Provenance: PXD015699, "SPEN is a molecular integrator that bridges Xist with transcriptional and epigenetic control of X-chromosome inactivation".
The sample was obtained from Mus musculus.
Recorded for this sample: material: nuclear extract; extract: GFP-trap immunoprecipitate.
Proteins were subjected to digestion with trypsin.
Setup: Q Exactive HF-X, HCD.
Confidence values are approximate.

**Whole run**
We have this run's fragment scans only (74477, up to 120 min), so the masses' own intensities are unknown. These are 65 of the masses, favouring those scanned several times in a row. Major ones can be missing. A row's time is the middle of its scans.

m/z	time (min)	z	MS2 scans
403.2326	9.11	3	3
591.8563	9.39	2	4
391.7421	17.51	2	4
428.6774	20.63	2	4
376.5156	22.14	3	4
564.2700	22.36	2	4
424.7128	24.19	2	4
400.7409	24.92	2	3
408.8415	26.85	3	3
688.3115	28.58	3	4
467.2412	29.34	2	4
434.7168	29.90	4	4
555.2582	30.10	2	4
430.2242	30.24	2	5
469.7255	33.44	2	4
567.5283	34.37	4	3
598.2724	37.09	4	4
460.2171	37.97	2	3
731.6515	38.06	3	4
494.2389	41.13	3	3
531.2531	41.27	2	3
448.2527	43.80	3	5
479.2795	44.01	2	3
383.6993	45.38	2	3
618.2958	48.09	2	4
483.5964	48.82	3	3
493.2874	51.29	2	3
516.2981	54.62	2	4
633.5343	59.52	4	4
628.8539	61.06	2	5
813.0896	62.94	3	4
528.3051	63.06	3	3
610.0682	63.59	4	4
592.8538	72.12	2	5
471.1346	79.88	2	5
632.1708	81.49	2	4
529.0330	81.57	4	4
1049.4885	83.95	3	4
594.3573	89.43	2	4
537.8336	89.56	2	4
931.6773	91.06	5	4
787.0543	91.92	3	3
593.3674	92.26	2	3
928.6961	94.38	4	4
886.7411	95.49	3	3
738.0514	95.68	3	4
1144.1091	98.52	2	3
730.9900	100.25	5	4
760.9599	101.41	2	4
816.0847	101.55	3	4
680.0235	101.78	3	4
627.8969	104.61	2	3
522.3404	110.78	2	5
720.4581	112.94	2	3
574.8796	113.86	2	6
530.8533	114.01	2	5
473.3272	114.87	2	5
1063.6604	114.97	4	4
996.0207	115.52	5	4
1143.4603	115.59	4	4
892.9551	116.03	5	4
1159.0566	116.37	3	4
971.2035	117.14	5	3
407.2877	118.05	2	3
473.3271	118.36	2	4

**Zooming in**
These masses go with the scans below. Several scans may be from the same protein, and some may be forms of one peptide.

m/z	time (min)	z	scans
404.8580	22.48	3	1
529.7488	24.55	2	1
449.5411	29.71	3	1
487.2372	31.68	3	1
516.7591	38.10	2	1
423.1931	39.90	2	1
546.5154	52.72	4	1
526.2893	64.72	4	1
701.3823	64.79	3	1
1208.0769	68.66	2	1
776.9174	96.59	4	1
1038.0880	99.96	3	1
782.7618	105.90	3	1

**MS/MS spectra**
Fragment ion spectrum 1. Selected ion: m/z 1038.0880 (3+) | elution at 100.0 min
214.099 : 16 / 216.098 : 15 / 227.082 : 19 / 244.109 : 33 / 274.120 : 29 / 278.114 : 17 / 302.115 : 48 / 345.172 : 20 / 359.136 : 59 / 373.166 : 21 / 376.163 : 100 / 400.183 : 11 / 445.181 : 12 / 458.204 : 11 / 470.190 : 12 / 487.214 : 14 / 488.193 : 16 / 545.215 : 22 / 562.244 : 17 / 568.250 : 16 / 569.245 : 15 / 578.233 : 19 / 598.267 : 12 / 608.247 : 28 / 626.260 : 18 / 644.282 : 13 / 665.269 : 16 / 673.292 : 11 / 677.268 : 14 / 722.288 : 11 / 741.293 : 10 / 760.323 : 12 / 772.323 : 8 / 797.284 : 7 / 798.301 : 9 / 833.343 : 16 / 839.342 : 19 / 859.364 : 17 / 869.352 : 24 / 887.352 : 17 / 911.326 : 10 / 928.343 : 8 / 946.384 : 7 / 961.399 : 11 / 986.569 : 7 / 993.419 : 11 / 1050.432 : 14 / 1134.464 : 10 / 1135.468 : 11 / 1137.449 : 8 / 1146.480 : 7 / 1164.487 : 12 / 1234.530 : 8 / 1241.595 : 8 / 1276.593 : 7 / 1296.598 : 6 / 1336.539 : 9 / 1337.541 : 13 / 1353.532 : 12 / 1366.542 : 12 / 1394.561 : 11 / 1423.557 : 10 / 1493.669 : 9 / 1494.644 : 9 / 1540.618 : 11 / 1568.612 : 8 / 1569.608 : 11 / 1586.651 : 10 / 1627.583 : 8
Possible peptides:
* GFGGGSYGGFYNSDGYGGNYSSQGVDWWGN - 90%
From: Putative ATP-dependent RNA helicase Pl10 (D1Pas1, P16381)
Ions assigned:
m/z 216.098: int SQ
m/z 244.109: b3-H2O
m/z 274.120: int DW-CO
m/z 278.114: int YN
m/z 302.115: int DW
m/z 345.172: int WW-CO
m/z 359.136: y3-NH3
m/z 373.166: int WW
m/z 376.163: b5
m/z 400.183: int QGVD
m/z 445.181: b6-H2O
m/z 458.204: int GVDW
m/z 488.193: int DWW
m/z 545.215: y4-NH3
m/z 562.244: y4
m/z 598.267: a7
m/z 608.247: b7-H2O
m/z 626.260: b7
m/z 665.269: b8-H2O
m/z 677.268: y5
m/z 722.288: b9-H2O
m/z 833.343: y7
m/z 869.352: b10-H2O
m/z 887.352: b10
m/z 961.399: y8
m/z 1050.432: b11
m/z 1135.468: y10
m/z 1146.480: b12-H2O
m/z 1164.487: b12
m/z 1366.542: b14
m/z 1394.561: y12-H2O
m/z 1423.557: b15
m/z 1568.612: b16-H2O
m/z 1569.608: b16-NH3

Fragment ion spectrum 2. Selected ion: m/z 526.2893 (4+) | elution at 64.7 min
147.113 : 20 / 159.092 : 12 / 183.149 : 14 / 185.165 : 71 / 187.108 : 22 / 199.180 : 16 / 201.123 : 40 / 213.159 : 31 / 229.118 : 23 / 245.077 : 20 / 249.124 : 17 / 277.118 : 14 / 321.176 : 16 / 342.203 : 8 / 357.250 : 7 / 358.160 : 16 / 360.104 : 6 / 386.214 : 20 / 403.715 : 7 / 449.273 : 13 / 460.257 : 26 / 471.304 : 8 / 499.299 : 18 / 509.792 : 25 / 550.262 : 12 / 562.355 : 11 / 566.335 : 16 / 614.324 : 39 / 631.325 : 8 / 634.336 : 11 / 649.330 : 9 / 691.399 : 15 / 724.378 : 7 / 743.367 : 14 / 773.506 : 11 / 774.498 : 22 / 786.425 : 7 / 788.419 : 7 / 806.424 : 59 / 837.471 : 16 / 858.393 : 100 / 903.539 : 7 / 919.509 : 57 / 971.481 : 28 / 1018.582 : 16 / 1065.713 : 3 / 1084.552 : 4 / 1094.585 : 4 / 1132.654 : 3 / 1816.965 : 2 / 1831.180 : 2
Possible peptides:
* TRQLDEDLLVLDELKSSK - 99%
From: Zinc finger MYM-type protein 2 (Zmym2, Q9CU65)
Ions assigned:
m/z 147.113: y1
m/z 185.165: int LV-CO
m/z 201.123: int LD-CO
m/z 213.159: int LV
m/z 229.118: int LD
m/z 245.077: int DE
m/z 321.176: y3
m/z 342.203: int DLL
m/z 358.160: int LDE
m/z 360.104: int DED
m/z 386.214: b3
m/z 403.715: y7++
m/z 449.273: y4
m/z 460.257: y8++
m/z 471.304: a4
m/z 499.299: b4
m/z 509.792: y9++
m/z 562.355: y5
m/z 566.335: y10++
m/z 614.324: b5
m/z 691.399: y6
m/z 743.367: b6
m/z 788.419: y7-H2O
m/z 806.424: y7
m/z 858.393: b7
m/z 919.509: y8
m/z 971.481: b8
m/z 1018.582: y9
m/z 1084.552: b9

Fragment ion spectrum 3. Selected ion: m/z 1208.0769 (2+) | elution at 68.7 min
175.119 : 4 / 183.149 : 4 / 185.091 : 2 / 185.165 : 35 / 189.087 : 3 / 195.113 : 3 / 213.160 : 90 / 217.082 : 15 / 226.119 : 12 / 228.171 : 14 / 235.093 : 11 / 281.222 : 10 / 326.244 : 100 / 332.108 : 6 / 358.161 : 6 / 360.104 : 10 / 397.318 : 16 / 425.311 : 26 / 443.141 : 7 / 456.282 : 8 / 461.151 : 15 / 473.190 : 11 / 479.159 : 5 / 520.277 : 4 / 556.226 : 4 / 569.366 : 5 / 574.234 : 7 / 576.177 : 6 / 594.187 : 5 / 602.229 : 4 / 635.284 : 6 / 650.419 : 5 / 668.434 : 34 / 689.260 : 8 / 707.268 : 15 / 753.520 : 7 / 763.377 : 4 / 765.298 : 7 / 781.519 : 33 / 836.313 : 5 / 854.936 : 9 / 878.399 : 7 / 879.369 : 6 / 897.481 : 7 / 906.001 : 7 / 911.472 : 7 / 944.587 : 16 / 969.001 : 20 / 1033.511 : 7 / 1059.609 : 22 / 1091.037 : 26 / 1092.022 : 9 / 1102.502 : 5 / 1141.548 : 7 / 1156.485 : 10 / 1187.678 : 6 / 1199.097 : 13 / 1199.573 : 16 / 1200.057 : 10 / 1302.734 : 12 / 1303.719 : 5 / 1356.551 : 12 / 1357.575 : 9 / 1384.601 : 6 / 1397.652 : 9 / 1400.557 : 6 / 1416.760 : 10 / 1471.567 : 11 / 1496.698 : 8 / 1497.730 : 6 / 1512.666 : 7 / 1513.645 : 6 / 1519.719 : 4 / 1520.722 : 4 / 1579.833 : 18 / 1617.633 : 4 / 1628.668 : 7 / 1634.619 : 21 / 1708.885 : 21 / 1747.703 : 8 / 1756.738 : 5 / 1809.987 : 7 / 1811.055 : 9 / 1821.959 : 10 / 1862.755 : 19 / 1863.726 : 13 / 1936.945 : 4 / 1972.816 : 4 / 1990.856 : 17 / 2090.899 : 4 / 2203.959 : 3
Possible peptides:
* VLLVKDIYDKDNYELDEDTD - 99%
From: Zinc finger MYM-type protein 2 (Zmym2, Q9CU65)
Ions assigned:
m/z 185.165: a2
m/z 213.160: b2
m/z 217.082: y2-H2O
m/z 228.171: int VK
m/z 235.093: y2
m/z 326.244: b3
m/z 332.108: y3-H2O
m/z 358.161: int ELD
m/z 360.104: int DED
m/z 397.318: a4
m/z 425.311: b4
m/z 456.282: int LVKD
m/z 461.151: y4-H2O
m/z 473.190: int LDED
m/z 479.159: y4
m/z 520.277: int KDIY
m/z 576.177: y5-H2O
m/z 594.187: y5
m/z 650.419: b6-H2O
m/z 668.434: b6
m/z 689.260: y6-H2O
m/z 707.268: y6
m/z 753.520: a7
m/z 781.519: b7
m/z 836.313: y7
m/z 854.936: b14++
m/z 911.472: b15++
m/z 944.587: b8
m/z 969.001: b16++
m/z 1033.511: b17++
m/z 1059.609: b9
m/z 1091.037: b18++
m/z 1141.548: b19++
m/z 1199.573: prec-NH3++
m/z 1302.734: b11
m/z 1356.551: y11
m/z 1416.760: b12
m/z 1471.567: y12
m/z 1579.833: b13
m/z 1617.633: y13-NH3
m/z 1634.619: y13
m/z 1708.885: b14
m/z 1747.703: y14
m/z 1821.959: b15
m/z 1862.755: y15
m/z 1972.816: y16-H2O
m/z 1990.856: y16

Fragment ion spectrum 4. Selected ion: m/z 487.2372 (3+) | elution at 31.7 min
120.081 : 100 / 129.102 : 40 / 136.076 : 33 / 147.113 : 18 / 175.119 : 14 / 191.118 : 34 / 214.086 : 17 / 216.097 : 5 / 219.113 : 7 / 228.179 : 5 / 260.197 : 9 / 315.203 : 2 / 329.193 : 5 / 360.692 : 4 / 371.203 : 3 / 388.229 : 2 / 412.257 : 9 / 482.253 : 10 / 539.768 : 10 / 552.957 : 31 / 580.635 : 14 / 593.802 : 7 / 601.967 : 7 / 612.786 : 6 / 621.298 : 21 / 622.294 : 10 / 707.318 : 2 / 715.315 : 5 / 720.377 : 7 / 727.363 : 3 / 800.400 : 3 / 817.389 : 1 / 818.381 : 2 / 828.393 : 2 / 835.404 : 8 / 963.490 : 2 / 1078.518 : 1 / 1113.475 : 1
Possible peptides:
* AFYDKDGSRWSK - 99%
From: Putative ATP-dependent RNA helicase Pl10 (D1Pas1, P16381)
Ions assigned:
m/z 120.081: imm F
m/z 129.102: y1-H2O
m/z 136.076: imm Y
m/z 147.113: y1
m/z 191.118: a2
m/z 219.113: b2
m/z 360.692: y6++
m/z 482.253: y8++
m/z 539.768: y9++
m/z 612.786: y10-NH3++
m/z 621.298: y10++
m/z 720.377: y6
m/z 817.389: y7-H2O
m/z 818.381: y7-NH3
m/z 835.404: y7
m/z 963.490: y8
m/z 1078.518: y9

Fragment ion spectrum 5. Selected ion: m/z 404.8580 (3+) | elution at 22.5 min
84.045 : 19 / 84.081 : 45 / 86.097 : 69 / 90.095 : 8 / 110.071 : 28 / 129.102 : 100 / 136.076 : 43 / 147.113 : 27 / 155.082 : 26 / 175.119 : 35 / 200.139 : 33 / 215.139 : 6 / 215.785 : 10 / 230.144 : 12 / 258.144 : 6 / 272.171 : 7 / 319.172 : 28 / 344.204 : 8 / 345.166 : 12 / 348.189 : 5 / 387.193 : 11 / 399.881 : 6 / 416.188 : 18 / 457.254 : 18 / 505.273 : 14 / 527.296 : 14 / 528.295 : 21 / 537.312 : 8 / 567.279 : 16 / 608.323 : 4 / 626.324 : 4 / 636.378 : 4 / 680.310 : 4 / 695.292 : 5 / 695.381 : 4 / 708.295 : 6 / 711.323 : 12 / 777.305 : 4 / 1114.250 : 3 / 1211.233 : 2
Possible peptides:
* GRSDYESVGSR - 90%
From: Putative ATP-dependent RNA helicase Pl10 (D1Pas1, P16381)
Ions assigned:
m/z 84.045: imm E-H2O
m/z 136.076: imm Y
m/z 175.119: y1
m/z 319.172: y3
m/z 416.188: b4
m/z 505.273: y5
m/z 708.295: b6

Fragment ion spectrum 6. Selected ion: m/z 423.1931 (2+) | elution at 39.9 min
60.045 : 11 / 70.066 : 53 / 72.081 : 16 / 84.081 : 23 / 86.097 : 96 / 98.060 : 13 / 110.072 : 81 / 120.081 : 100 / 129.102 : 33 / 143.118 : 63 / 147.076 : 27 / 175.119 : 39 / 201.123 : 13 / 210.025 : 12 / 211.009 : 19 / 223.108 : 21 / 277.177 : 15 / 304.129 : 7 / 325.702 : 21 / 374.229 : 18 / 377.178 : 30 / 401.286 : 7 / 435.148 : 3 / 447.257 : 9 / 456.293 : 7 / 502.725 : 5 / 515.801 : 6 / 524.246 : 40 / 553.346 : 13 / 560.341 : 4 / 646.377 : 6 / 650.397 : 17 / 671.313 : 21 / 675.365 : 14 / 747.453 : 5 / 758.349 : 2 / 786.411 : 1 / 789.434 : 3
Possible peptides:
* SSFFSDR - 99%
From: Putative ATP-dependent RNA helicase Pl10 (D1Pas1, P16381)
Ions assigned:
m/z 60.045: a1
m/z 120.081: imm F
m/z 147.076: a2
m/z 175.119: y1
m/z 304.129: b3-H2O
m/z 377.178: y3
m/z 524.246: y4
m/z 671.313: y5
m/z 758.349: y6

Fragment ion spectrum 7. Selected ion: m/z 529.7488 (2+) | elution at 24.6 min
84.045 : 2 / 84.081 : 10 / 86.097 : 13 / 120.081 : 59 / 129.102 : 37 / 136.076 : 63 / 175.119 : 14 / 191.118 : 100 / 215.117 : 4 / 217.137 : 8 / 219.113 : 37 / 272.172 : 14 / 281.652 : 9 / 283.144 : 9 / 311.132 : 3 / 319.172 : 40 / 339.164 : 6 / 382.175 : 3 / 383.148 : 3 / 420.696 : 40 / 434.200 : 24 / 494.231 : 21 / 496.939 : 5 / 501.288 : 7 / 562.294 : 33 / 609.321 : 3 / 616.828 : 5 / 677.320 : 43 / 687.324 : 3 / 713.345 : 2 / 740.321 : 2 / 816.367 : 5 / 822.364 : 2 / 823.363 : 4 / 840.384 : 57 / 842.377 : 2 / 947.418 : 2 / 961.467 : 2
Against scan 4, this peptide measures about 401.21 Da lighter. Shared peaks include scan 4's b2. Shifted by that mass, divided by the ion's charge: scan 4's y6 to 319.172 (y3 here), y7 to 434.200 (y4 here), y8 to 562.294 (y5 here), y8++ to 281.652 (y5++ here), y9 to 677.320 (y6 here).
Possible peptides:
* AFYDKDGSR - 99%
From: Putative ATP-dependent RNA helicase Pl10 (D1Pas1, P16381)
Ions assigned:
m/z 84.081: imm K-NH3
m/z 120.081: imm F
m/z 136.076: imm Y
m/z 175.119: y1
m/z 191.118: a2
m/z 219.113: b2
m/z 281.652: y5++
m/z 319.172: y3
m/z 339.164: y6++
m/z 382.175: b3
m/z 420.696: y7++
m/z 434.200: y4
m/z 494.231: y8++
m/z 562.294: y5
m/z 677.320: y6
m/z 740.321: b6
m/z 823.363: y7-NH3
m/z 840.384: y7

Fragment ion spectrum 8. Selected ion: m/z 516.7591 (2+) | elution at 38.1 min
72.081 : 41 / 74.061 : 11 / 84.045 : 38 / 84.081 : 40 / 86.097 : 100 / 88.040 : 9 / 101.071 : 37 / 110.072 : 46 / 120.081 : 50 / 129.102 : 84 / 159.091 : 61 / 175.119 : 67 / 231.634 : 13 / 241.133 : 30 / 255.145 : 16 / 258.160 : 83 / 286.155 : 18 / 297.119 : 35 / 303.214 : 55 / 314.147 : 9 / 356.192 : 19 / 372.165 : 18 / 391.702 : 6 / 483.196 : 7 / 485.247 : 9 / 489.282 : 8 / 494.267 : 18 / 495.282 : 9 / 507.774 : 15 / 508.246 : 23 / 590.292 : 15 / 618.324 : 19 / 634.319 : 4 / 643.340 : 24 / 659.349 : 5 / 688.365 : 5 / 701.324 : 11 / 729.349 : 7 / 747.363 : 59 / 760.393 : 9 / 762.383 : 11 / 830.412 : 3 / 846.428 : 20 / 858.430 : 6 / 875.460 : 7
Possible peptides:
* WVEEADKR - 99%
From: Putative ATP-dependent RNA helicase Pl10 (D1Pas1, P16381)
Ions assigned:
m/z 72.081: imm V
m/z 84.045: imm E-H2O
m/z 84.081: imm K-NH3
m/z 88.040: imm D
m/z 159.091: imm W
m/z 175.119: y1
m/z 258.160: a2
m/z 286.155: b2
m/z 303.214: y2
m/z 489.282: y4
m/z 508.246: prec-NH3++
m/z 618.324: y5
m/z 729.349: y6-H2O
m/z 747.363: y6
m/z 846.428: y7

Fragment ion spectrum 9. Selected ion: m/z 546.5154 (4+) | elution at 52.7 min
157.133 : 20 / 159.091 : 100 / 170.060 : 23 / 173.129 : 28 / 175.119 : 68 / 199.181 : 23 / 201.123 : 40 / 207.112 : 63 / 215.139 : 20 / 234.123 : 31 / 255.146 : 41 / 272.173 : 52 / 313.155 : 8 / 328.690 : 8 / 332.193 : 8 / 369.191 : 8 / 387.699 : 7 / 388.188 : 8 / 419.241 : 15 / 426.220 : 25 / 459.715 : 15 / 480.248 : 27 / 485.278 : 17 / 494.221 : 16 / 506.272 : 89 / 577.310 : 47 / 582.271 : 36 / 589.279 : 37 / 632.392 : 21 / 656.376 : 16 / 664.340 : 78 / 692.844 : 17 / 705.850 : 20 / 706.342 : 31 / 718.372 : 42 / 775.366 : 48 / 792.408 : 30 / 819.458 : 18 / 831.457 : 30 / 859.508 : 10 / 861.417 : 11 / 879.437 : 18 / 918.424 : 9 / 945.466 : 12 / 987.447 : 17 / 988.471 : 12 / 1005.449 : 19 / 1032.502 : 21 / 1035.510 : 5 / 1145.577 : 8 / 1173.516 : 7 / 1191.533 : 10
Possible peptides:
* FAVHHNPDSWISQSASFPR - 99%
From: Zinc finger MYM-type protein 5 (Zmym5, Q3U2E2)
Ions assigned:
m/z 159.091: imm W
m/z 173.129: int IS-CO
m/z 175.119: y1
m/z 201.123: int IS
m/z 255.146: y2-NH3
m/z 272.173: y2
m/z 387.699: y7-H2O++
m/z 388.188: y7-NH3++
m/z 419.241: y3
m/z 459.715: b8++
m/z 494.221: b9-H2O++
m/z 506.272: y4
m/z 577.310: y5
m/z 664.340: y6
m/z 706.342: b6
m/z 775.366: y7-NH3
m/z 792.408: y7
m/z 861.417: y8-H2O
m/z 879.437: y8
m/z 918.424: b8
m/z 987.447: b9-H2O
m/z 1005.449: b9
m/z 1173.516: b10-H2O
m/z 1191.533: b10

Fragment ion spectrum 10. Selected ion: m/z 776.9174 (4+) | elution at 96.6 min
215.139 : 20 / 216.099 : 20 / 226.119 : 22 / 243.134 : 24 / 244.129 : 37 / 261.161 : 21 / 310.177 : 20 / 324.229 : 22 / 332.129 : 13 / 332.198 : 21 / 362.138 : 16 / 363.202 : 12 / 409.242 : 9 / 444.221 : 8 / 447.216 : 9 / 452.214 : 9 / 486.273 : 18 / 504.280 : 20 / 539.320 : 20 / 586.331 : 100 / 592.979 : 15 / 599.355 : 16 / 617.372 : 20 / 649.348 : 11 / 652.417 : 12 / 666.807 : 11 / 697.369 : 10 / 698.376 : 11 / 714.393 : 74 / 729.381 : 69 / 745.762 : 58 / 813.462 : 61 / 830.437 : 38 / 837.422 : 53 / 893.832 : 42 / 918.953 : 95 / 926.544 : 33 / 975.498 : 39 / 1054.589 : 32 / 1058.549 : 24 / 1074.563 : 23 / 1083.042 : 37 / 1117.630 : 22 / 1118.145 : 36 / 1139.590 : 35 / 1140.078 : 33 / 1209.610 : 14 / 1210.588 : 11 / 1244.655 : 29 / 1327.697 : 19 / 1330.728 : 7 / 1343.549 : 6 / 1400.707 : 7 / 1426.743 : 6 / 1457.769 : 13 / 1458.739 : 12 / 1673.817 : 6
Possible peptides:
* TAAFLLPILSQIYTDGPGEALRAMKENGK - 85%
* none of these - 15%
From: Putative ATP-dependent RNA helicase Pl10 (D1Pas1, P16381)
Ions assigned:
m/z 226.119: b3-H2O
m/z 244.129: b3
m/z 324.229: int LLP
m/z 332.198: int AFL
m/z 447.216: y4
m/z 486.273: b5-H2O
m/z 504.280: b5
m/z 539.320: int PILSQ
m/z 599.355: b6-H2O
m/z 617.372: b6
m/z 729.381: y14++
m/z 837.422: y16++
m/z 918.953: y17++
m/z 975.498: y18++
m/z 1083.042: y20++
m/z 1117.630: y10
m/z 1139.590: y21++
m/z 1244.655: y23++
m/z 1400.707: y13
m/z 1457.769: y14
m/z 1673.817: y16

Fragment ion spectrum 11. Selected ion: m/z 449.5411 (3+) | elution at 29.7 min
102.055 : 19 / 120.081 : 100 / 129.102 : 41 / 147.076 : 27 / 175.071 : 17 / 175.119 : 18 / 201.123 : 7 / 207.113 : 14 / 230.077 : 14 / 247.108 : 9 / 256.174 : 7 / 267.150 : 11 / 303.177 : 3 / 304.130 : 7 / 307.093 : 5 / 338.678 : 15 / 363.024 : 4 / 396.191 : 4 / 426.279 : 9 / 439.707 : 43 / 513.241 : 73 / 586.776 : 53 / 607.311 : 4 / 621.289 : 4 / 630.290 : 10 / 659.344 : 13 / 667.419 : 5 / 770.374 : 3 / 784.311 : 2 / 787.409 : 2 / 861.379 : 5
Possible peptides:
* SSFFSDRGGSGSR - 99%
From: Putative ATP-dependent RNA helicase Pl10 (D1Pas1, P16381)
Ions assigned:
m/z 120.081: imm F
m/z 147.076: a2
m/z 175.071: b2
m/z 175.119: y1
m/z 304.130: b3-H2O
m/z 338.678: y7++
m/z 396.191: y8++
m/z 439.707: y9++
m/z 513.241: y10++
m/z 586.776: y11++
m/z 621.289: y12-H2O++
m/z 630.290: y12++
m/z 861.379: y9-NH3

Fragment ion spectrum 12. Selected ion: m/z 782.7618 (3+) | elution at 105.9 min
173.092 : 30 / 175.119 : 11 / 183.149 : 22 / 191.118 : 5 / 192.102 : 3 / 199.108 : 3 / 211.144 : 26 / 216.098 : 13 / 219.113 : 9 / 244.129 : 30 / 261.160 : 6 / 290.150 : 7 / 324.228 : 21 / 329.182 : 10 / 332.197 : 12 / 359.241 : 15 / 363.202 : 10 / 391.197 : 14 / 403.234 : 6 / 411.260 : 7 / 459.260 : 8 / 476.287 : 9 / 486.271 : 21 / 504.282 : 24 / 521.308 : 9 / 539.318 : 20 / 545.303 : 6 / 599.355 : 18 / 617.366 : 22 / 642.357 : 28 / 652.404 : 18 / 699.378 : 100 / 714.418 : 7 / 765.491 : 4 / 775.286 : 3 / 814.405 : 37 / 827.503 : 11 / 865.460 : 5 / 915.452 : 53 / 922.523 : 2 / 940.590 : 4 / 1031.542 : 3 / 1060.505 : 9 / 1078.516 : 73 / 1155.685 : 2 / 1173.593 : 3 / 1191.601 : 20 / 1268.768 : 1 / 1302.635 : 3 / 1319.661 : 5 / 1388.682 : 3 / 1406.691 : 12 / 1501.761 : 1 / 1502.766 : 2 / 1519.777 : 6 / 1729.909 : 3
Compared with scan 10, the neutral mass is about 758.38 Da lighter. Shared peaks include scan 10's b3, b5 and b6. Shifted by that mass, divided by the ion's charge: that scan's y14 to 699.378 (y7 here), y16 to 915.452 (y9 here), y23++ to 865.460 (y16++ here).
Possible peptides:
* TAAFLLPILSQIYTDGPGEALR - 99%
From: Putative ATP-dependent RNA helicase Pl10 (D1Pas1, P16381)
Ions assigned:
m/z 173.092: b2
m/z 175.119: y1
m/z 183.149: int LP-CO
m/z 191.118: int AF-CO
m/z 211.144: int LP
m/z 216.098: int SQ
m/z 219.113: int AF
m/z 244.129: b3
m/z 261.160: int FL
m/z 290.150: int AAF
m/z 324.228: int LLP
m/z 329.182: int LSQ
m/z 332.197: int AFL
m/z 359.241: y3
m/z 363.202: a4
m/z 391.197: b4
m/z 403.234: int AAFL
m/z 411.260: int PILS
m/z 476.287: a5
m/z 486.271: b5-H2O
m/z 504.282: b5
m/z 539.318: int PILSQ
m/z 545.303: y5
m/z 599.355: b6-H2O
m/z 617.366: b6
m/z 642.357: y6
m/z 652.404: int PILSQI
m/z 699.378: y7
m/z 714.418: b7
m/z 814.405: y8
m/z 827.503: b8
m/z 865.460: y16++
m/z 915.452: y9
m/z 940.590: b9
m/z 1060.505: y10-H2O
m/z 1078.516: y10
m/z 1155.685: b11
m/z 1173.593: y11-H2O
m/z 1191.601: y11
m/z 1268.768: b12
m/z 1302.635: y12-NH3
m/z 1319.661: y12
m/z 1388.682: y13-H2O
m/z 1406.691: y13
m/z 1501.761: y14-H2O
m/z 1502.766: y14-H2O iso1
m/z 1519.777: y14
m/z 1729.909: y16

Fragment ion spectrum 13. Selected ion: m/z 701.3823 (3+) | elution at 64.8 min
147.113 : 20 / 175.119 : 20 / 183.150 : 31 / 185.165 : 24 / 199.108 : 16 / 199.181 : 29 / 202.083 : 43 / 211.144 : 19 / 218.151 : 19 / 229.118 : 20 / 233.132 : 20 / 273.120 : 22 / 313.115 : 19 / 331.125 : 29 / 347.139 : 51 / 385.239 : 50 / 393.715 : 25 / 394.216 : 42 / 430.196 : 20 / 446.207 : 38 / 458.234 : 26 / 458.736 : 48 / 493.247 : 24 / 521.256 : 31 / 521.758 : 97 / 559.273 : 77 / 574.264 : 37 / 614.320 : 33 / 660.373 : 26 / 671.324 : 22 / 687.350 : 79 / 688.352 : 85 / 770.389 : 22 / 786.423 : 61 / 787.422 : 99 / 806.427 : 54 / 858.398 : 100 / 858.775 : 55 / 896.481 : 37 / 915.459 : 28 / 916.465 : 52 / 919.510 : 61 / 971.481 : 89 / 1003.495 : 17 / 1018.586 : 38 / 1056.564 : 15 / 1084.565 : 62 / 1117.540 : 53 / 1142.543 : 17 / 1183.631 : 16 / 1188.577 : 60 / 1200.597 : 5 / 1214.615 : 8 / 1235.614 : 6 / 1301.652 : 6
The same neutral mass as scan 2, at another charge and at about the same time. Shared peaks include that scan's b5, b7, b8, b9, y1, y7, y8 and y9.
Possible peptides:
* TRQLDEDLLVLDELKSSK - 90%
From: Zinc finger MYM-type protein 2 (Zmym2, Q9CU65)
Ions assigned:
m/z 147.113: y1
m/z 614.320: b5
m/z 806.427: y7
m/z 858.398: b7
m/z 919.510: y8
m/z 971.481: b8
m/z 1018.586: y9
m/z 1056.564: a9
m/z 1084.565: b9
m/z 1183.631: b10

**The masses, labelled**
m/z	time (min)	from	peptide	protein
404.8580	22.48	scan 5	GRSDYESVGSR	D1Pas1
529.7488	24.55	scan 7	AFYDKDGSR	D1Pas1
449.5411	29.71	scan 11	SSFFSDRGGSGSR	D1Pas1
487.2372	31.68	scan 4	AFYDKDGSRWSK	D1Pas1
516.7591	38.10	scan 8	WVEEADKR	D1Pas1
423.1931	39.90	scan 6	SSFFSDR	D1Pas1
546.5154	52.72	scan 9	FAVHHNPDSWISQSASFPR	Zmym5
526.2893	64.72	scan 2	TRQLDEDLLVLDELKSSK	Zmym2
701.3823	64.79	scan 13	TRQLDEDLLVLDELKSSK	Zmym2
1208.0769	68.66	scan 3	VLLVKDIYDKDNYELDEDTD	Zmym2
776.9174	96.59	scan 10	TAAFLLPILSQIYTDGPGEALRAMKENGK	D1Pas1
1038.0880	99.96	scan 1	GFGGGSYGGFYNSDGYGGNYSSQGVDWWGN	D1Pas1
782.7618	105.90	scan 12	TAAFLLPILSQIYTDGPGEALR	D1Pas1

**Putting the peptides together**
- Scans 1, 4, 5, 6, 7, 8, 10, 11 and 12: 9 peptides of Putative ATP-dependent RNA helicase Pl10 (D1Pas1, P16381). These scans cover residues 51-62, 80-92, 99-109, 230-258, 420-427 and 631-660 of its 660 residues.
- Scans 2, 3 and 13: 2 peptides of Zinc finger MYM-type protein 2 (Zmym2, Q9CU65). These scans cover residues 1084-1101 and 1357-1376 of its 1376 residues.